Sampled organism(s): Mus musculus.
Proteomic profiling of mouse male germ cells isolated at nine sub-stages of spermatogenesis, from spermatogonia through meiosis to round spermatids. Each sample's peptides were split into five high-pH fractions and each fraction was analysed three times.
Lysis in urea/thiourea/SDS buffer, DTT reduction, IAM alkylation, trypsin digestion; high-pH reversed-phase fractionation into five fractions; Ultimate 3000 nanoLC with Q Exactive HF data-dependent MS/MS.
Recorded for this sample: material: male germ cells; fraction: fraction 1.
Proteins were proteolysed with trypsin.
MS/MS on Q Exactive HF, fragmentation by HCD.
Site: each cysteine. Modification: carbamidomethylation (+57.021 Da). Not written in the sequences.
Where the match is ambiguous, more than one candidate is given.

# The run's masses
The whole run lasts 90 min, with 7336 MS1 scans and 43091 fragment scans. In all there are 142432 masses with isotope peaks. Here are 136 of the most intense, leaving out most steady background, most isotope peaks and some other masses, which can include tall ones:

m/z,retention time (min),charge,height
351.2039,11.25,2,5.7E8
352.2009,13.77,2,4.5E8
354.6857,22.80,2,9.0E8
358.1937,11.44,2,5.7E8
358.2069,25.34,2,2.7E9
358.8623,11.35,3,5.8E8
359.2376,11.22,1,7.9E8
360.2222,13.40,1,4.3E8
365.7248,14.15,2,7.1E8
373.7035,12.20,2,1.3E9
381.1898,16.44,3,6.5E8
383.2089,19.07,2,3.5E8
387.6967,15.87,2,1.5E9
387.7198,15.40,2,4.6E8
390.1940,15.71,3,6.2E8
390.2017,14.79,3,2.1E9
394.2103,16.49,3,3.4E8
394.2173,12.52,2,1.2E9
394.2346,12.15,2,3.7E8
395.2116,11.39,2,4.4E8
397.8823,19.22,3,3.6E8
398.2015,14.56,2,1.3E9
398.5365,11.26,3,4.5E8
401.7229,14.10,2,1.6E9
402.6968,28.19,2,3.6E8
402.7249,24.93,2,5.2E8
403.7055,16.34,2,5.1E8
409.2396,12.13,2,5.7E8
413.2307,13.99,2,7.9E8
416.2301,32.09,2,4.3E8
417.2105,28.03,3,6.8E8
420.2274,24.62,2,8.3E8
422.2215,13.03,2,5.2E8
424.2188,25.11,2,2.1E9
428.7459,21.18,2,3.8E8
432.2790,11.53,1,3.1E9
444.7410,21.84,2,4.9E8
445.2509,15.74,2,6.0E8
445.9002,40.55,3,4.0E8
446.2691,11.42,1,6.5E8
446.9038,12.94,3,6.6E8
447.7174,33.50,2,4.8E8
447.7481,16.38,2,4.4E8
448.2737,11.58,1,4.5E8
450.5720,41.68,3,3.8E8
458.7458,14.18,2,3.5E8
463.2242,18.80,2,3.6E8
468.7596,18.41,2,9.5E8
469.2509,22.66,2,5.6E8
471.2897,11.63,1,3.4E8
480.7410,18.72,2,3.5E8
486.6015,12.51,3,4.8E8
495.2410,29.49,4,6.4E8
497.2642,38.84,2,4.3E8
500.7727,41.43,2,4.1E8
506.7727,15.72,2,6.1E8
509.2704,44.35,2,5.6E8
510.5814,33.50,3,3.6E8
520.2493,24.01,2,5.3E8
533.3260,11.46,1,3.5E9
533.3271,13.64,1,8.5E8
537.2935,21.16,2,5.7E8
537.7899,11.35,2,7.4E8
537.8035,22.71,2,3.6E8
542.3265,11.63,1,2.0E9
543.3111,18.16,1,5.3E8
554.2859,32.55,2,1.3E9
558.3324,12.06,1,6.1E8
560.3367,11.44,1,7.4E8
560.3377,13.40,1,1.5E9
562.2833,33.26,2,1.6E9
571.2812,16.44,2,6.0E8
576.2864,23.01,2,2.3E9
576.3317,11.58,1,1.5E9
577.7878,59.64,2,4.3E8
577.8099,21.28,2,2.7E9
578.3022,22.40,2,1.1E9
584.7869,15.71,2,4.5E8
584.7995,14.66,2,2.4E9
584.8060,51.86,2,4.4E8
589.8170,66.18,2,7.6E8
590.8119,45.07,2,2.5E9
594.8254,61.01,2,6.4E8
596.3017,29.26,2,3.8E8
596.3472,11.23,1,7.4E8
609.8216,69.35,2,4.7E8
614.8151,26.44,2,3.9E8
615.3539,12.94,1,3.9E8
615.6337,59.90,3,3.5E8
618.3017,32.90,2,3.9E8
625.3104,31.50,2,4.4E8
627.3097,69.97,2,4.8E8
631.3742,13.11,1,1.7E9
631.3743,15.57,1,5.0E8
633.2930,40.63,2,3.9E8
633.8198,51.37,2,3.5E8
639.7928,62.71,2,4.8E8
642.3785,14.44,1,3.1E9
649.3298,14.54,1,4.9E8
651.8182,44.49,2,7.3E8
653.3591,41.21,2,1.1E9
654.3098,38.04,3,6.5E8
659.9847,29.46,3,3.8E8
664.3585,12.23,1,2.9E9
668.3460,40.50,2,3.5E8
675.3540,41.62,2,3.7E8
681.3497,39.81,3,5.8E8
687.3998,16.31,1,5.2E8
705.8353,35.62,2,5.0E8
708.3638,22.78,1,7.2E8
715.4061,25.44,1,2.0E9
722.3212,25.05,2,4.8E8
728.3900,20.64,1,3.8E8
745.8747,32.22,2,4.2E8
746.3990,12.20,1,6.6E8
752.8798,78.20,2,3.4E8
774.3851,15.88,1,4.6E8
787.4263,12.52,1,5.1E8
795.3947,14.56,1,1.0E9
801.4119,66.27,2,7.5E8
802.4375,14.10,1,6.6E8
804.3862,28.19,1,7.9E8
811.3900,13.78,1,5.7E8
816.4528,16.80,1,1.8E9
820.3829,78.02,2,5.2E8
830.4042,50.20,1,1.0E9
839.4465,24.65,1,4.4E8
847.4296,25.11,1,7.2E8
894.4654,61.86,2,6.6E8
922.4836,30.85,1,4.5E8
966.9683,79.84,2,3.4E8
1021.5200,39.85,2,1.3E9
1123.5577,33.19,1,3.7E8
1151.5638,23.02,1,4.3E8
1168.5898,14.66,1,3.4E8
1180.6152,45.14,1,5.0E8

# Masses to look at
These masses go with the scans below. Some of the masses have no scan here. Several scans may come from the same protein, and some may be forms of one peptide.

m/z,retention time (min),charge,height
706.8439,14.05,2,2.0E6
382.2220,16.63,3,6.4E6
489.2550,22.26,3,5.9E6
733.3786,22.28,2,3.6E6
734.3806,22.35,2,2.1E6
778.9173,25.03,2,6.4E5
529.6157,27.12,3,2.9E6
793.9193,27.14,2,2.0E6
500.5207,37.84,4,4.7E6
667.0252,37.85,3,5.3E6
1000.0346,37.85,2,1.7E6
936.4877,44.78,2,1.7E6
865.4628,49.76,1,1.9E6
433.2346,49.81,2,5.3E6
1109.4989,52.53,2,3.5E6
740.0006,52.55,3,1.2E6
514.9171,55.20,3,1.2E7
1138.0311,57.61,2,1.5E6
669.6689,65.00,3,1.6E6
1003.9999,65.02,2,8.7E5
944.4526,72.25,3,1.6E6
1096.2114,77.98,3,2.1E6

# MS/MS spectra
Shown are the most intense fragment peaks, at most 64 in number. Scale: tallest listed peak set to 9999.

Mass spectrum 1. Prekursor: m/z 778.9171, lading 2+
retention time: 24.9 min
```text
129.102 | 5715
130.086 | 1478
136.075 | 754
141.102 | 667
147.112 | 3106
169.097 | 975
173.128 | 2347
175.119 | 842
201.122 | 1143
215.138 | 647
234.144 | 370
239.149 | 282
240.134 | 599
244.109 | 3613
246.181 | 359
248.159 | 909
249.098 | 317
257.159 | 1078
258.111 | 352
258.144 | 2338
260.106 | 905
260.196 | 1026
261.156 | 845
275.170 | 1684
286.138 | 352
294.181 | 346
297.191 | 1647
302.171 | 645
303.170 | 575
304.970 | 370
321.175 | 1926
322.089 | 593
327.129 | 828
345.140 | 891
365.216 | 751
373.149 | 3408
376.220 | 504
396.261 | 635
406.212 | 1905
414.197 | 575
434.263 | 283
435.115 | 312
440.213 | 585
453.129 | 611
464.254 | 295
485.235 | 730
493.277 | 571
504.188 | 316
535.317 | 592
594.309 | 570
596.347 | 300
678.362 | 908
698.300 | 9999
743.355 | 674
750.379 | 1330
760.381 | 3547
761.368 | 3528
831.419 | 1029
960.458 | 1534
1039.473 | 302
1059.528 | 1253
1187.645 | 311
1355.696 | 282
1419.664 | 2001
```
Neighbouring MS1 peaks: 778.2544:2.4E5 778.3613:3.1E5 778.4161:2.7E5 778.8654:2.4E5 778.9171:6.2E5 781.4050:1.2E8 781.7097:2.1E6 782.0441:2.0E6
Fragment matches: 147.112: y1, 275.170: y2, 376.220: y3, 760.381: y7, 831.419: y8, 960.458: y9, 1059.528: y10, 594.309: y11++, 1355.696: y13, 678.362: y13++, 201.122: b2, 129.102: y1-H2O, 130.086: y1-NH3, 257.159: y2-H2O, 258.144: y2-NH3, 743.355: y7-NH3, 173.128: a2, 297.191: internal-PAK, 396.261: internal-PAKV
Matches:
#1 SIPAKVEAPSAETQK isolated at M+1, 99%

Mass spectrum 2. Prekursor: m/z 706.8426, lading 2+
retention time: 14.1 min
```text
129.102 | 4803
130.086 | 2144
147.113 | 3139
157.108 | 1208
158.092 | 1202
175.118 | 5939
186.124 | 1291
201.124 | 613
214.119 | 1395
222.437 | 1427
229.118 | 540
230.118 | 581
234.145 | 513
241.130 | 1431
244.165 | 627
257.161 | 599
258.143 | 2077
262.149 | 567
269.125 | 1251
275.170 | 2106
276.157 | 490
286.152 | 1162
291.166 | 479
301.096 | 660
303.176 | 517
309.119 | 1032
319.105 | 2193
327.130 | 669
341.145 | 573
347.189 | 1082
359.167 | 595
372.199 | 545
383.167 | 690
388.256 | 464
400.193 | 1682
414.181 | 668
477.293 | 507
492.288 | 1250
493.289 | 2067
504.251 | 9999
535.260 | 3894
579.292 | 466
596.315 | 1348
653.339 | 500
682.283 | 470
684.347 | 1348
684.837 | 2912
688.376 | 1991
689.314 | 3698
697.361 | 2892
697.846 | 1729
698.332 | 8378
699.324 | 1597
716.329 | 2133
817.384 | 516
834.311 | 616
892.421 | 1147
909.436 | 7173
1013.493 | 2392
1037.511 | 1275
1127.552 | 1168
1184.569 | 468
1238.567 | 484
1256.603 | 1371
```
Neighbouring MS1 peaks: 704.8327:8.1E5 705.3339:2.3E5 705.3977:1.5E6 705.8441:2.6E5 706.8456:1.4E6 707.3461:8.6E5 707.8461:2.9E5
Fragment matches: 175.118: y1, 262.149: y2, 504.251: y4, 716.329: y6, 817.384: y7, 1013.493: y9, 1127.552: y10, 1256.603: y11, 286.152: b2, 400.193: b3, 596.315: b5, 697.361: b6, 909.436: b8, 1037.511: b9, 1238.567: b11, 157.108: y1-H2O, 158.092: y1-NH3, 359.167: y3-NH3, 269.125: b2-NH3, 383.167: b3-NH3, 579.292: b5-NH3, 892.421: b8-NH3, 372.199: a3, 697.846: precursor-H2O++, 698.332: precursor-NH3++, 201.124: internal-VT, 341.145: internal-ENP
Matches:
#1 RENPVTPDQNSR, 99%

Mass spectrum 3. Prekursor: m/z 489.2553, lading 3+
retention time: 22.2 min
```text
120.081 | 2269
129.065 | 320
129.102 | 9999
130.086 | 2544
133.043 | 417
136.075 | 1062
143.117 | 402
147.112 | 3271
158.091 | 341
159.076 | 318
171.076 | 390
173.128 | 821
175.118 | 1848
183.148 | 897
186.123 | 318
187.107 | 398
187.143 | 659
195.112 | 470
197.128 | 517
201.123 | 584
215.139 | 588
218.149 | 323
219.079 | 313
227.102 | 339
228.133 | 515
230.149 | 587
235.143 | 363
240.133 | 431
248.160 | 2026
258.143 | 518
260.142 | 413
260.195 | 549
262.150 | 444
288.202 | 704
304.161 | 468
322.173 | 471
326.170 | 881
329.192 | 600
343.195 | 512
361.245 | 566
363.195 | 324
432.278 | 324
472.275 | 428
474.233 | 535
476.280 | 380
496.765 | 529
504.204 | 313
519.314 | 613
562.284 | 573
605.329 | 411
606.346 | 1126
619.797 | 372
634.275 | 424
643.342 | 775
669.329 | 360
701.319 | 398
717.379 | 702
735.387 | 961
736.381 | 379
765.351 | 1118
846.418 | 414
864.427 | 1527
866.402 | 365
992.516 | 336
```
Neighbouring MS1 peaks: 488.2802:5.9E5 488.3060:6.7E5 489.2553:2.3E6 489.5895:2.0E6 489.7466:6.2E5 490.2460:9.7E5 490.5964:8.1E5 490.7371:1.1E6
Fragment matches: 147.112: y1, 248.160: y2, 361.245: y3, 432.278: y4, 519.314: y5, 606.346: y6, 735.387: y7, 864.427: y8, 992.516: y9, 496.765: y9++, 562.284: y10++, 619.797: y11++, 669.329: y12++, 343.195: b3, 474.233: b4, 129.102: y1-H2O, 130.086: y1-NH3, 230.149: y2-H2O, 717.379: y7-H2O, 846.418: y8-H2O, 326.170: b3-NH3
Matches:
#1 KVDMKEESSALTK, 99%

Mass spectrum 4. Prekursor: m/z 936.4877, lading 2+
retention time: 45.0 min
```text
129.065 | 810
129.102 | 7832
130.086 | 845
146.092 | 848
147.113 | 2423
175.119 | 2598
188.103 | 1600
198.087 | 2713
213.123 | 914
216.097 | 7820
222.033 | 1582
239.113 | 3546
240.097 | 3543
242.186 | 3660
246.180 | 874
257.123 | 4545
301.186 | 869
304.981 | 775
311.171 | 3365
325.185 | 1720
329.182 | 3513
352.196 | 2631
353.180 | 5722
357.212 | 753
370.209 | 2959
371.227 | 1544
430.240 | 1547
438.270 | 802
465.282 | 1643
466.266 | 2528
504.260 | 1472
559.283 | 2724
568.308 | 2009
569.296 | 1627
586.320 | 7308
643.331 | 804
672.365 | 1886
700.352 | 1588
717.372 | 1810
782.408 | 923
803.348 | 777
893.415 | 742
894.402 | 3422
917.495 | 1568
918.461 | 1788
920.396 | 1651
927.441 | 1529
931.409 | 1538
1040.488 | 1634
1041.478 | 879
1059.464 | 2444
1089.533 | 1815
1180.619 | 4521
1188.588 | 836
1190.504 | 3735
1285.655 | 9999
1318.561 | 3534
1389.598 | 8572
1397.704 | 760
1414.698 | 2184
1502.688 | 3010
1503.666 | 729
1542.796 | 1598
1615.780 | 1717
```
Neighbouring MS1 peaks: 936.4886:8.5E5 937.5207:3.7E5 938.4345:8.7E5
Fragment matches: 147.113: y1, 246.180: y2, 504.260: y4, 717.372: y6, 917.495: y8, 1089.533: y10, 1188.588: y11, 1285.655: y12, 643.331: y12++, 1414.698: y13, 1542.796: y14, 216.097: b2, 329.182: b3, 586.320: b5, 129.102: y1-H2O, 130.086: y1-NH3, 357.212: y3-H2O, 700.352: y6-NH3, 198.087: b2-H2O, 311.171: b3-H2O, 568.308: b5-H2O, 569.296: b5-NH3, 188.103: a2, 301.186: a3, 371.227: internal-LKE
Matches:
#1 NTLKEPVGDSINVEEVK isolated at M+1, 99%

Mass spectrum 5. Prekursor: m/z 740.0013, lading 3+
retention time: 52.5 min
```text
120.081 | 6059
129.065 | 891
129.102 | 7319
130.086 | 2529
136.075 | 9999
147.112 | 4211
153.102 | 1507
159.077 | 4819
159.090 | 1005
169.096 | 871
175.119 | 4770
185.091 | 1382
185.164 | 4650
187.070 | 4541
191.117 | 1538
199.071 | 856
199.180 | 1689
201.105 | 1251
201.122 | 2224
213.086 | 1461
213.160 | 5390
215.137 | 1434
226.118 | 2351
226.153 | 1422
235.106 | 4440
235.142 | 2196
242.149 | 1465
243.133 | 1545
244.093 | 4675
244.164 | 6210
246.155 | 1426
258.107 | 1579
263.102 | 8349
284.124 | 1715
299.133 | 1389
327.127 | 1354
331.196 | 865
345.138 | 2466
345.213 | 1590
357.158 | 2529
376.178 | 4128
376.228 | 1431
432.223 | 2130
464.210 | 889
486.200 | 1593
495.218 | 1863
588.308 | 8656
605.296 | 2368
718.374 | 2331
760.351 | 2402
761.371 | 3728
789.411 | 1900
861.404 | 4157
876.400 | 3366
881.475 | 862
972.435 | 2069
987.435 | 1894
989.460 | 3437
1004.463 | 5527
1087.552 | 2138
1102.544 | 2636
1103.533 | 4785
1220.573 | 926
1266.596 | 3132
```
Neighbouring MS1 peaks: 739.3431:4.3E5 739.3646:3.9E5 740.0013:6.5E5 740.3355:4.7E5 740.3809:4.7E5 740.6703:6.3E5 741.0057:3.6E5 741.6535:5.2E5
Fragment matches: 147.112: y1, 244.164: y2, 345.213: y3, 605.296: y5, 718.374: y6, 789.411: y7, 1220.573: y12, 187.070: b2, 244.093: b3, 345.138: b4, 129.102: y1-H2O, 130.086: y1-NH3, 226.153: y2-H2O, 327.127: b4-H2O, 495.218: b6-H2O, 159.077: a2, 357.158: internal-PMQ, 486.200: internal-PMQE
Matches:
#1 DAGTPAPMQEGN(+0.98)GTTAIMETPK, 80%

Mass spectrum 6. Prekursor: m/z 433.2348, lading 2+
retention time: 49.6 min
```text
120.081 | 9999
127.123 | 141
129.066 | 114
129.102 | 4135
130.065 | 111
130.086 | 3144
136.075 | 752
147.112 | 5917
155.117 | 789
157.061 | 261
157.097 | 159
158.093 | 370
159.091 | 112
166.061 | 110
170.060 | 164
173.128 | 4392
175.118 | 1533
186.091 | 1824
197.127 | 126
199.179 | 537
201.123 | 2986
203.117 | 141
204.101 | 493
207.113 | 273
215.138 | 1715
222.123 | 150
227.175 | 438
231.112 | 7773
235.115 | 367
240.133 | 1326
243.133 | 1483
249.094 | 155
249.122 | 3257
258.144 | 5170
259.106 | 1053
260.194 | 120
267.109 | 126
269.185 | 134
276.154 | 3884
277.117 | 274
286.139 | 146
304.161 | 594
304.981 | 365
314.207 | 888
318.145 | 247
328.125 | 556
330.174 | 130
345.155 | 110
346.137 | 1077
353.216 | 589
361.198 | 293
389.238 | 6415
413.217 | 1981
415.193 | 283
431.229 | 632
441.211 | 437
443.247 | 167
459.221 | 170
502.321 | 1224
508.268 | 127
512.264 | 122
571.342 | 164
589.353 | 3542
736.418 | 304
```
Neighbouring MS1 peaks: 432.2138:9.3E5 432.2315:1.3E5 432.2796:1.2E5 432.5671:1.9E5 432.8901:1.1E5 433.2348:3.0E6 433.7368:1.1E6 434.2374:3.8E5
Fragment matches: 147.112: y1, 276.154: y2, 389.238: y3, 502.321: y4, 589.353: y5, 736.418: y6, 277.117: b2, 129.102: y1-H2O, 130.086: y1-NH3, 258.144: y2-H2O, 571.342: y5-H2O, 259.106: b2-H2O, 346.137: b3-H2O, 459.221: b4-H2O, 249.122: a2, 173.128: internal-SI-CO, 199.179: internal-IL-CO, 201.123: internal-SI, 215.138: internal-LE-CO, 227.175: internal-IL, 243.133: internal-LE, 314.207: internal-SIL, 443.247: internal-SILE, 120.081: imm F
Matches:
#1 EFSILEK, 99%

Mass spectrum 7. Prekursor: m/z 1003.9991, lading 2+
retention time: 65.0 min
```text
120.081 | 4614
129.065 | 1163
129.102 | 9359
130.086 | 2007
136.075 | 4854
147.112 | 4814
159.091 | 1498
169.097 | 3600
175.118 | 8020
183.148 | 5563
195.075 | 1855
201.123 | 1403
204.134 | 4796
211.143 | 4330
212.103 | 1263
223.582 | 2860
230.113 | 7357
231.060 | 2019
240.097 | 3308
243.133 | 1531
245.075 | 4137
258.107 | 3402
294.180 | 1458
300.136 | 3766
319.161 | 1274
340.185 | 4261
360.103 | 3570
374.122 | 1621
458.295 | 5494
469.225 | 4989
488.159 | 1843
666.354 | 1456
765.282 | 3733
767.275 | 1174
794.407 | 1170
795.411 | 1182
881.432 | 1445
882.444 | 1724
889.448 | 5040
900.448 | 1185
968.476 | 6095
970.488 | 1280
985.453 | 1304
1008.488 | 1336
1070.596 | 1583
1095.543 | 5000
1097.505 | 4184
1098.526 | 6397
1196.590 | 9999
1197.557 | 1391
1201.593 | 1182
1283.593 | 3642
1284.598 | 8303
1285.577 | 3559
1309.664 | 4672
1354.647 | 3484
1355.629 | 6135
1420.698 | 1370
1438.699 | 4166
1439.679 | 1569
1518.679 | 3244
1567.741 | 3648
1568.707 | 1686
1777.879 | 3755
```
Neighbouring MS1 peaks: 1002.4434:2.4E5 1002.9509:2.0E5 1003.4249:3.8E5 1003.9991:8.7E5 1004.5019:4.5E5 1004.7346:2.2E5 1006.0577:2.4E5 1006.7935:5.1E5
Fragment matches: 175.118: y1, 1008.488: y8, 1095.543: y9, 1196.590: y10, 1309.664: y11, 1438.699: y12, 1567.741: y13, 1777.879: y15, 889.448: y15++, 230.113: b2, 1420.698: y12-H2O, 212.103: b2-H2O, 794.407: b7-NH3, 340.185: internal-PLE, 469.225: internal-PLEE, 120.081: imm F, 795.411: b7-NH3 M+1
Matches:
#1 TQPLEELTSFQEETAKR, 90%

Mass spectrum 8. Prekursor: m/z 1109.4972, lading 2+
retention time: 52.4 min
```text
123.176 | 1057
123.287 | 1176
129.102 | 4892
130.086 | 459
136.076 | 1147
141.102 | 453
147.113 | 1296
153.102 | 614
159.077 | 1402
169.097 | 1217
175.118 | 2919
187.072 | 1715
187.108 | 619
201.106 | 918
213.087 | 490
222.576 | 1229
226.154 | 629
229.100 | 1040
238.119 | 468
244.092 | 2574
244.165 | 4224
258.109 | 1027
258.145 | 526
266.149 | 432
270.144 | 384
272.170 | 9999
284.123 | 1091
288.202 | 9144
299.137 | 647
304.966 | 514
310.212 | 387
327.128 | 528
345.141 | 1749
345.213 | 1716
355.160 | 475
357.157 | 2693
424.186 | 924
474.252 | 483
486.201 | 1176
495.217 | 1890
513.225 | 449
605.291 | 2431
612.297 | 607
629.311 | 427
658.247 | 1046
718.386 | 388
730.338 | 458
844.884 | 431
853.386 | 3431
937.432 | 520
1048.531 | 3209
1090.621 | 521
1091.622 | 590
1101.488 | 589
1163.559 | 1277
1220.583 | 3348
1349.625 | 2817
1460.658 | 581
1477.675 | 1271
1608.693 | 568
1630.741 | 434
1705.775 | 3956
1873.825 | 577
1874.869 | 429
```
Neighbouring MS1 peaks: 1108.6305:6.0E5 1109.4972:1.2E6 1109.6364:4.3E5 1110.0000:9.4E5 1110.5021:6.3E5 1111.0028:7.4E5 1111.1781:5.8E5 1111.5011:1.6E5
Fragment matches: 147.113: y1, 244.165: y2, 345.213: y3, 474.252: y4, 605.291: y5, 718.386: y6, 1048.531: y10, 1163.559: y11, 1220.583: y12, 1349.625: y13, 1477.675: y14, 1608.693: y15, 1705.775: y16, 853.386: y16++, 937.432: y18++, 187.072: b2, 244.092: b3, 345.141: b4, 513.225: b6, 1873.825: b19, 129.102: y1-H2O, 130.086: y1-NH3, 226.154: y2-H2O, 1460.658: y14-NH3, 730.338: y14-H2O++, 844.884: y16-NH3++, 327.128: b4-H2O, 424.186: b5-H2O, 495.217: b6-H2O, 159.077: a2, 141.102: internal-PA-CO, 169.097: internal-PA, 201.106: internal-PM-CO, 229.100: internal-PM, 258.109: internal-QE, 266.149: internal-PAP, 270.144: internal-TPA, 357.157: internal-PMQ, 486.201: internal-PMQE, 658.247: internal-PMQEGN(+0.98)
Matches:
#1 DAGTPAPMQEGN(+0.98)GTTAIMETPK, 99%

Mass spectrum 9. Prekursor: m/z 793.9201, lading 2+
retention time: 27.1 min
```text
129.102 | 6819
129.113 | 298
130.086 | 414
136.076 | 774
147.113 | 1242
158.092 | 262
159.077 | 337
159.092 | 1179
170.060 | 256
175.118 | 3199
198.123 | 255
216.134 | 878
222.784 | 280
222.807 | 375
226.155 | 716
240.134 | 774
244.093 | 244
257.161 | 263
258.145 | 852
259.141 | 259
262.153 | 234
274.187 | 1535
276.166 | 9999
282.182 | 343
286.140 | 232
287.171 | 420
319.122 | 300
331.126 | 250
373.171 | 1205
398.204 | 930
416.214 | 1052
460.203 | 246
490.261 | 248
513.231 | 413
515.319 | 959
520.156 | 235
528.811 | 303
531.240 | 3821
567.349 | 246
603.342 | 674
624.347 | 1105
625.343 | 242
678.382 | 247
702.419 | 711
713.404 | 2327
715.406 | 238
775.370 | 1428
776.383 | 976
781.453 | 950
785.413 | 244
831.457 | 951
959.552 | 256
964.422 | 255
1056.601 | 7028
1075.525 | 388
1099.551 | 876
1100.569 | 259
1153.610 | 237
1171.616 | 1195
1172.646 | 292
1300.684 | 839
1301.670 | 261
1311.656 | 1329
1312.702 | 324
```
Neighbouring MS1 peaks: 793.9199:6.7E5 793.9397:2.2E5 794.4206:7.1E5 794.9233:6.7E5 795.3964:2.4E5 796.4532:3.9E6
Fragment matches: 175.118: y1, 276.166: y2, 490.261: y4, 603.342: y5, 702.419: y6, 831.457: y7, 959.552: y8, 1056.601: y9, 528.811: y9++, 1171.616: y10, 1300.684: y11, 159.077: b2, 287.171: b3, 416.214: b4, 531.240: b5, 1311.656: b12, 158.092: y1-NH3, 259.141: y2-NH3, 1153.610: y10-H2O, 398.204: b4-H2O, 513.231: b5-H2O, 785.413: precursor-NH3++, 198.123: internal-SK-H2O, 216.134: internal-SK, 226.155: internal-PK, 240.134: internal-KE-H2O, 258.145: internal-KE, 373.171: internal-KED, 460.203: internal-SKED, 567.349: internal-PKEVL, 129.113: imm R
Matches:
#1 ASKEDPKEVLVDTR, 99%

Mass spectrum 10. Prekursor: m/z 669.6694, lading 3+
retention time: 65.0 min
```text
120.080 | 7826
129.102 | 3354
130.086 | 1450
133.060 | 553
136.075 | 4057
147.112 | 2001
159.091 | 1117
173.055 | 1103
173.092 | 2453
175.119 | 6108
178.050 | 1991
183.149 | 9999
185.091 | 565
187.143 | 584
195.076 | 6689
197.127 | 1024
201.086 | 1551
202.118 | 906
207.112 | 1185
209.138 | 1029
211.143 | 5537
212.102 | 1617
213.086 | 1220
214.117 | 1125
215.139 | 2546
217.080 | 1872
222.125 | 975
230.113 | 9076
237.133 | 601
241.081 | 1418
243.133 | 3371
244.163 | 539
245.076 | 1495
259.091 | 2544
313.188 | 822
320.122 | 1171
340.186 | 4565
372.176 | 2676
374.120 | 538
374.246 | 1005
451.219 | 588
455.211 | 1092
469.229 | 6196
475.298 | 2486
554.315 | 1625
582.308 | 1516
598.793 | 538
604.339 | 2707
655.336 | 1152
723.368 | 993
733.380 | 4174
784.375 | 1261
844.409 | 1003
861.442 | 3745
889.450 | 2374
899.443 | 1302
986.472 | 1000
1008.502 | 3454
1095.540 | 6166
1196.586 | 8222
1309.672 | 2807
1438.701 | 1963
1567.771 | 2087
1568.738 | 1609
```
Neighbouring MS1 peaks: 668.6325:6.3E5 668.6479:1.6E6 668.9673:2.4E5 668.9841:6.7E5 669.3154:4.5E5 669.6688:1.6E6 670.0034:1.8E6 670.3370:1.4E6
Same neutral mass as scan 7, at another charge and at about the same time. The peaks in common include that scan's y1, y8, y9, y10, y11, y12, y13 and y15++.
Fragment matches: 175.119: y1, 374.246: y3, 475.298: y4, 604.339: y5, 733.380: y6, 861.442: y7, 1008.502: y8, 1095.540: y9, 1196.586: y10, 598.793: y10++, 1309.672: y11, 655.336: y11++, 1438.701: y12, 1567.771: y13, 784.375: y13++, 889.450: y15++, 230.113: b2, 844.409: y7-NH3, 212.102: b2-H2O, 213.086: b2-NH3, 202.118: a2, 173.092: internal-TA, 183.149: internal-PL-CO, 187.143: internal-LT-CO, 197.127: internal-LT-H2O, 211.143: internal-PL, 215.139: internal-LT, 241.081: internal-EE-H2O, 243.133: internal-LE, 259.091: internal-EE, 340.186: internal-PLE, 372.176: internal-LEE, 469.229: internal-PLEE, 582.308: internal-PLEEL, 120.080: imm F
Matches:
#1 TQPLEELTSFQEETAKR, 99%

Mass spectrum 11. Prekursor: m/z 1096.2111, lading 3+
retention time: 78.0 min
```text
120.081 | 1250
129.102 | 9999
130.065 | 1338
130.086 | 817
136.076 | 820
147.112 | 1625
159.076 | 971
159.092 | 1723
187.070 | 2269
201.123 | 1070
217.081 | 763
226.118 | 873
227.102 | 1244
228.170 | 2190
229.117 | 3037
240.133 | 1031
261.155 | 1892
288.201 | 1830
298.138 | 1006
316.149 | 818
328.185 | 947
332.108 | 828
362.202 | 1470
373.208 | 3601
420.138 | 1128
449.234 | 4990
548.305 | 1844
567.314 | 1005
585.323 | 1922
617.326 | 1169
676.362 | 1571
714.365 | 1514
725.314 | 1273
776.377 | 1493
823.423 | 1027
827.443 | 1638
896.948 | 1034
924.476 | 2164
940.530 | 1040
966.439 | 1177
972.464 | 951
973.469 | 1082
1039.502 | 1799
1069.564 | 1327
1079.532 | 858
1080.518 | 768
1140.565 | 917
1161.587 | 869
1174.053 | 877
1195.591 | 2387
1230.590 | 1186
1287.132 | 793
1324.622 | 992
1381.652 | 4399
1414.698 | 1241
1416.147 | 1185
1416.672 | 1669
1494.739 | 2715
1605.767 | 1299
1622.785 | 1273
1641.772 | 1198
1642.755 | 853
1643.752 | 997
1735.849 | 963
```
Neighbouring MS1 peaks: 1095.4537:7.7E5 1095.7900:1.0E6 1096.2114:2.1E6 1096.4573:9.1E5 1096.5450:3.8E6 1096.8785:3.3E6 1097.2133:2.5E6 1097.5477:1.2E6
Fragment matches: 147.112: y1, 261.155: y2, 362.202: y3, 449.234: y4, 548.305: y5, 676.362: y6, 823.423: y7, 924.476: y8, 1039.502: y9, 1195.591: y11, 1324.622: y12, 1381.652: y13, 1494.739: y14, 1622.785: y15, 1174.053: y21++, 1230.590: y22++, 1287.132: y23++, 229.117: b2, 328.185: b3, 585.323: b5, 714.365: b6, 827.443: b7, 940.530: b8, 1069.564: b9, 1414.698: b12, 776.377: b13++, 896.948: b15++, 129.102: y1-H2O, 130.086: y1-NH3, 1605.767: y15-NH3, 567.314: b5-H2O, 201.123: a2, 159.076: internal-GE-CO, 187.070: internal-GE, 217.081: internal-ES, 228.170: internal-VK, 298.138: internal-VDT-H2O, 316.149: internal-VDT, 120.081: imm F
Matches:
#1 IDVKEELLESEEHLQLGEGVDTFQVSTNK, 99%

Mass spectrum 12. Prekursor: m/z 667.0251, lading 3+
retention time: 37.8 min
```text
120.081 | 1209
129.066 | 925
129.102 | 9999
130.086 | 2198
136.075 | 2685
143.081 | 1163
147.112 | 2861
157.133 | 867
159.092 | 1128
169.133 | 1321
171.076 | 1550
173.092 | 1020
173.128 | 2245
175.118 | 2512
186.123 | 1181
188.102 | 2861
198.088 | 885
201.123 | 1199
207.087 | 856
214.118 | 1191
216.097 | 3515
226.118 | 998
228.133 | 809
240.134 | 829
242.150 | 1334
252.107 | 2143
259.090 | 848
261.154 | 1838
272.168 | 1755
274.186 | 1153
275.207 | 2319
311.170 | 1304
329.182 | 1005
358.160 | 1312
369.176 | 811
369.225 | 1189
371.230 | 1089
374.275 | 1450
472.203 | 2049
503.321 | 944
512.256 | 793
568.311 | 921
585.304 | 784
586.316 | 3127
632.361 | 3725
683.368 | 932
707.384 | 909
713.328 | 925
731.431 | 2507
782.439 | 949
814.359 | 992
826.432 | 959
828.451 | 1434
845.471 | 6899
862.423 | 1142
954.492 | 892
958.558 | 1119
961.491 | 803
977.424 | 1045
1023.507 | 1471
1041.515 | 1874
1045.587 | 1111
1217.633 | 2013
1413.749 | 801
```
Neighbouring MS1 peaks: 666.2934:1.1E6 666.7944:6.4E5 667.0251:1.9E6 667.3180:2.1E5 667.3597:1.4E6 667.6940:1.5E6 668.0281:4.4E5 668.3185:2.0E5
Fragment matches: 147.112: y1, 275.207: y2, 374.275: y3, 503.321: y4, 632.361: y5, 731.431: y6, 845.471: y7, 958.558: y8, 1045.587: y9, 1217.633: y11, 1413.749: y13, 707.384: y13++, 216.097: b2, 329.182: b3, 586.316: b5, 683.368: b6, 782.439: b7, 954.492: b9, 1041.515: b10, 129.102: y1-H2O, 130.086: y1-NH3, 828.451: y7-NH3, 198.088: b2-H2O, 311.170: b3-H2O, 568.311: b5-H2O, 1023.507: b10-H2O, 512.256: b10-H2O++, 188.102: a2, 173.128: internal-SI-CO, 186.123: internal-NV-CO, 201.123: internal-SI, 214.118: internal-NV, 228.133: internal-IN, 259.090: internal-EE, 358.160: internal-VEE, 369.176: internal-PVGD, 371.230: internal-LKE, 472.203: internal-NVEE
Matches:
#1 NTLKEPVGDSINVEEVKK, 99%

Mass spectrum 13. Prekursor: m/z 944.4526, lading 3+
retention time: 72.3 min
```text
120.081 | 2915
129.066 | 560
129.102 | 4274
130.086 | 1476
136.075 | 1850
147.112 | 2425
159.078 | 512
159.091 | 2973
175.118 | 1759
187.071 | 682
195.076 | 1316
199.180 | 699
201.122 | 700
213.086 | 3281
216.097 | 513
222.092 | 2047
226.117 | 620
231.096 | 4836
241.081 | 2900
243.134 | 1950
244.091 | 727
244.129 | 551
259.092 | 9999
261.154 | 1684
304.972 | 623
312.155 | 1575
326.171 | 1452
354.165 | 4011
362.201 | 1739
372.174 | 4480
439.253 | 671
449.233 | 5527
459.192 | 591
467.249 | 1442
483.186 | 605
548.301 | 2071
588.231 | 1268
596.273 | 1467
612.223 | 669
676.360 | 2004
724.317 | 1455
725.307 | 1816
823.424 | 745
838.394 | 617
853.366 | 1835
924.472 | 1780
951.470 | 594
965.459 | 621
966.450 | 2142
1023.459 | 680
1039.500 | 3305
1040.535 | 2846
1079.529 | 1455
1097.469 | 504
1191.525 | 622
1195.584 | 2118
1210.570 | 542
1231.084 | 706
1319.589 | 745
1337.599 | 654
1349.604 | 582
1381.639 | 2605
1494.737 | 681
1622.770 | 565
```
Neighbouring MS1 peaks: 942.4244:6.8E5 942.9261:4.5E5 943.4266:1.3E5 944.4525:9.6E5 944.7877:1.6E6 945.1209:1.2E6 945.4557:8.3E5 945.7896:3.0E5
Against scan 11, the neutral mass is about 455.28 Da lighter. Recurring here: that scan's y5, y6, y7, y8, y9, y11, y13 and y14. Moved by the same mass: that scan's b6 to 259.092 (b2 here), b7 to 372.174 (b3 here).
Fragment matches: 147.112: y1, 261.154: y2, 362.201: y3, 449.233: y4, 548.301: y5, 676.360: y6, 823.424: y7, 924.472: y8, 1039.500: y9, 1195.584: y11, 1381.639: y13, 1494.737: y14, 259.092: b2, 372.174: b3, 1337.599: b11, 129.102: y1-H2O, 130.086: y1-NH3, 244.129: y2-NH3, 241.081: b2-H2O, 354.165: b3-H2O, 467.249: b4-H2O, 596.273: b10-H2O++, 1319.589: b11-H2O, 838.394: b15-H2O++, 231.096: a2, 187.071: internal-GE, 216.097: internal-TN, 243.134: internal-EL, 244.091: internal-GEG, 120.081: imm F
Matches:
#1 EELLESEEHLQLGEGVDTFQVSTNK, 99%

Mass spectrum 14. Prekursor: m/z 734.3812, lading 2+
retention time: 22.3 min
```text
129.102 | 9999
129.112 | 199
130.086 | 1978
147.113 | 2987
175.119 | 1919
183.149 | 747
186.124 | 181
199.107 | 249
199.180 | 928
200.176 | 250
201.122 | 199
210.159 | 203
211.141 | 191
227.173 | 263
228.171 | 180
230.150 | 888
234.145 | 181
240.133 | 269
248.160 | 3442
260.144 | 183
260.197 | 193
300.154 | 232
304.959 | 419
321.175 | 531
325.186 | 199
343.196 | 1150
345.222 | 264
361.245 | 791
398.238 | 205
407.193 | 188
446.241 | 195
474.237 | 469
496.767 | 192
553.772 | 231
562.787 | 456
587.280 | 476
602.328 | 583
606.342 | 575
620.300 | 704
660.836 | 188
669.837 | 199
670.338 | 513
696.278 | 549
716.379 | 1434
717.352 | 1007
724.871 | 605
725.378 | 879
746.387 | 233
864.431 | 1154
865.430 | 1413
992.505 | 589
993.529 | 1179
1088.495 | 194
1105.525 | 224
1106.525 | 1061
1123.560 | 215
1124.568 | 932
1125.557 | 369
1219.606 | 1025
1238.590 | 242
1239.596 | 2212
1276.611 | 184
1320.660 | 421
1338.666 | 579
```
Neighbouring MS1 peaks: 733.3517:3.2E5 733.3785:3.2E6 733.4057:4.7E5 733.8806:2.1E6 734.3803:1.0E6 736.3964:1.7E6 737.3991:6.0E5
Fragment matches: 147.113: y1, 248.160: y2, 361.245: y3, 606.342: y6, 864.431: y8, 496.767: y9++, 1123.560: y10, 1238.590: y11, 228.171: b2, 343.196: b3, 474.237: b4, 602.328: b5, 1105.525: b10, 129.102: y1-H2O, 130.086: y1-NH3, 230.150: y2-H2O, 1106.525: y10-NH3, 553.772: y10-NH3++, 210.159: b2-H2O, 211.141: b2-NH3, 325.186: b3-H2O, 1088.495: b10-NH3, 200.176: a2, 446.241: a4, 724.871: precursor-NH3++, 725.378: precursor-NH3++ M+1, 865.430: y8 M+1, 1124.568: y10 M+1, 1239.596: y11 M+1
Matches:
#1 KVDMKEESSALTK isolated at M+2, 99%

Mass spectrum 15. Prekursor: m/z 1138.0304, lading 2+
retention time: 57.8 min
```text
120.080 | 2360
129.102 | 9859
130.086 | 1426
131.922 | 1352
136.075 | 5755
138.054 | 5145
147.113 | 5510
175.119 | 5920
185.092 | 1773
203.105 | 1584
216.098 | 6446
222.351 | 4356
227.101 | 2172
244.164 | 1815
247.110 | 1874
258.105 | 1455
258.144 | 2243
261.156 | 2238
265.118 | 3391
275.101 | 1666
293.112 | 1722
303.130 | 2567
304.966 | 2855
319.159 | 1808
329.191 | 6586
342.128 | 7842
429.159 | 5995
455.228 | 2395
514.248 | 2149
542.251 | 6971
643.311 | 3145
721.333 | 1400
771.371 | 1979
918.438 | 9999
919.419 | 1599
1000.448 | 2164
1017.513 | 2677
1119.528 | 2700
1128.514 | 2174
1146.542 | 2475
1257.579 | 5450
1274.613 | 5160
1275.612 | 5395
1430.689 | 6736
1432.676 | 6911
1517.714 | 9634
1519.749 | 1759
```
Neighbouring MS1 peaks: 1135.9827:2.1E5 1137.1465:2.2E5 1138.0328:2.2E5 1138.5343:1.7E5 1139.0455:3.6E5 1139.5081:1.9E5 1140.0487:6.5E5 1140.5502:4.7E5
Fragment matches: 147.113: y1, 261.156: y2, 455.228: y4, 643.311: y6, 771.371: y7, 918.438: y8, 1017.513: y9, 1146.542: y10, 1274.613: y11, 1430.689: y13, 1517.714: y14, 216.098: b2, 303.130: b3, 1000.448: b10, 1128.514: b11, 1257.579: b12, 129.102: y1-H2O, 130.086: y1-NH3, 185.092: internal-SP, 227.101: internal-PE, 258.144: internal-LSG, 342.128: internal-PED, 429.159: internal-SPED, 120.080: imm F, 1275.612: y11 M+1
Matches:
#1 SQSPEDLSGVQEVFQTSGHNK isolated at M+1, 99%

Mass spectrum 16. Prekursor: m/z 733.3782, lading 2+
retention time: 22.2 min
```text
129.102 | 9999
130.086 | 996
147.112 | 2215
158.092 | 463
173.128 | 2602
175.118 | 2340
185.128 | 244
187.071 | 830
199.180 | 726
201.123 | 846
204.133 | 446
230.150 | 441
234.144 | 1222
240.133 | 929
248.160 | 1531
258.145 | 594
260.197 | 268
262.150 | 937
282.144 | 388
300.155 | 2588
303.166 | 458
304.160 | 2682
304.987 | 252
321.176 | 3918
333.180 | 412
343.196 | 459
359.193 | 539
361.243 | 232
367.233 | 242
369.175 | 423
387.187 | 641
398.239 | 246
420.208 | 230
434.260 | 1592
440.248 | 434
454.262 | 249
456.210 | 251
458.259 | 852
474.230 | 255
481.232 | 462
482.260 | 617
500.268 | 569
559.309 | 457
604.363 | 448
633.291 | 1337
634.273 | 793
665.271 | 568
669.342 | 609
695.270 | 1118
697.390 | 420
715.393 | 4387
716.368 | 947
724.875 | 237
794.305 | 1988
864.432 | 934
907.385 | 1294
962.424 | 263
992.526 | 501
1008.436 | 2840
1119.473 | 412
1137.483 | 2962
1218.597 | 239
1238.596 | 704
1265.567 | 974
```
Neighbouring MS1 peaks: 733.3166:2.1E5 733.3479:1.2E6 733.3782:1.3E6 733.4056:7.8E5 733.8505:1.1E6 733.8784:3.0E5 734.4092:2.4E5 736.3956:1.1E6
Same neutral mass as scan 3, at another charge and at about the same time. Recurring here: scan 3's b3, b4, y1, y2, y3, y8, y9 and y12++.
Fragment matches: 147.112: y1, 248.160: y2, 361.243: y3, 864.432: y8, 992.526: y9, 1238.596: y11, 669.342: y12++, 343.196: b3, 474.230: b4, 1218.597: b11, 129.102: y1-H2O, 130.086: y1-NH3, 230.150: y2-H2O, 359.193: y7-H2O++, 724.875: precursor-NH3++
Matches:
#1 KVDMKEESSALTK, 90%

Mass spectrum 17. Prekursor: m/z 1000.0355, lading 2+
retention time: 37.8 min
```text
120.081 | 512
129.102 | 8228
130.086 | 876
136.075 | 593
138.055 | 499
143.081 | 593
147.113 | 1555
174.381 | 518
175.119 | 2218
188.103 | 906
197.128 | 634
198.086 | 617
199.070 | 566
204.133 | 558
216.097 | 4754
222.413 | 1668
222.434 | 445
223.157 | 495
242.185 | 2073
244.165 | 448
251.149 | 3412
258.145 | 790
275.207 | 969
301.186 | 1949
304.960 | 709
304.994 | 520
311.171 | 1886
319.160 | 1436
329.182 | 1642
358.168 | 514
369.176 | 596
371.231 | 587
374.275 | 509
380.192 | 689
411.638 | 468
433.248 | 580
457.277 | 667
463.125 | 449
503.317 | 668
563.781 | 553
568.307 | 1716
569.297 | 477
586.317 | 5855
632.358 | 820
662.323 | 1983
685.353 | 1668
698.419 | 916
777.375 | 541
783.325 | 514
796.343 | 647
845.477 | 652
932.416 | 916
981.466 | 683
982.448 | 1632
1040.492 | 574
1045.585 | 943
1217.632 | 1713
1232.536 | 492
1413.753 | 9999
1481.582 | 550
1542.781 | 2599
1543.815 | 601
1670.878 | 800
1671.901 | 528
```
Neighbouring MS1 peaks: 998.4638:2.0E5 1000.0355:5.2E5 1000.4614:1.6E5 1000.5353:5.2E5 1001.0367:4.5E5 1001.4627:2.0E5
The same neutral mass as scan 12, at another charge and at about the same time. Shared peaks include scan 12's y2, y3, y4, y5, y7, y9, y11 and y13.
Fragment matches: 147.113: y1, 275.207: y2, 374.275: y3, 503.317: y4, 632.358: y5, 845.477: y7, 1045.585: y9, 1217.632: y11, 1413.753: y13, 1670.878: y15, 216.097: b2, 329.182: b3, 457.277: b4, 586.317: b5, 129.102: y1-H2O, 130.086: y1-NH3, 198.086: b2-H2O, 199.070: b2-NH3, 311.171: b3-H2O, 568.307: b5-H2O, 188.103: a2, 301.186: a3, 197.128: internal-PV, 242.185: internal-LK, 258.145: internal-KE, 369.176: internal-PVGD
Matches:
#1 NTLKEPVGDSINVEEVKK, 99%

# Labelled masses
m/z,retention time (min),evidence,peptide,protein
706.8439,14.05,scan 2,RENPVTPDQNSR,Mki67
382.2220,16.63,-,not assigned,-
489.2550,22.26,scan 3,KVDMKEESSALTK,Mki67
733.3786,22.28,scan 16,KVDMKEESSALTK,Mki67
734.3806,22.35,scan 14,KVDMKEESSALTK isolated at M+2,Mki67
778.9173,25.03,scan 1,SIPAKVEAPSAETQK isolated at M+1,Mki67
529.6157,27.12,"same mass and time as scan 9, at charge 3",ASKEDPKEVLVDTR,Mki67
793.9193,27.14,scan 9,ASKEDPKEVLVDTR,Mki67
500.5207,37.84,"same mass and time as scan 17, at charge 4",NTLKEPVGDSINVEEVKK,Mki67
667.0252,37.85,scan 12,NTLKEPVGDSINVEEVKK,Mki67
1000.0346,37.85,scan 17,NTLKEPVGDSINVEEVKK,Mki67
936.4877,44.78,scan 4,NTLKEPVGDSINVEEVK isolated at M+1,Mki67
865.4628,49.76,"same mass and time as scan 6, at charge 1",EFSILEK,Mki67
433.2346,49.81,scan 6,EFSILEK,Mki67
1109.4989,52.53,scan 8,DAGTPAPMQEGN(+0.98)GTTAIMETPK,Mki67
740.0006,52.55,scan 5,DAGTPAPMQEGN(+0.98)GTTAIMETPK (uncertain),"Mki67, if the peptide is right"
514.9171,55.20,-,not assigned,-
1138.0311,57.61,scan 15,SQSPEDLSGVQEVFQTSGHNK isolated at M+1,Mki67
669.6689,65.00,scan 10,TQPLEELTSFQEETAKR,Mki67
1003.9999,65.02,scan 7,TQPLEELTSFQEETAKR,Mki67
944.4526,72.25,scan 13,EELLESEEHLQLGEGVDTFQVSTNK,Mki67
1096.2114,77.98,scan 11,IDVKEELLESEEHLQLGEGVDTFQVSTNK,Mki67

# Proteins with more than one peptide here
- Scans 1, 2, 3, 4, 6, 7, 8, 9, 10, 11, 12, 13, 14, 15, 16 and 17: 12 peptides of Proliferation marker protein Ki-67 (Mki67, E9PVX6). These scans cover residues 387-401, 1022-1034, 1276-1297, 1492-1520, 1851-1857, 2390-2410, 2628-2644, 2691-2708, 2907-2920 and 3016-3027 of its 3177 residues. Scan 5 may belong here too.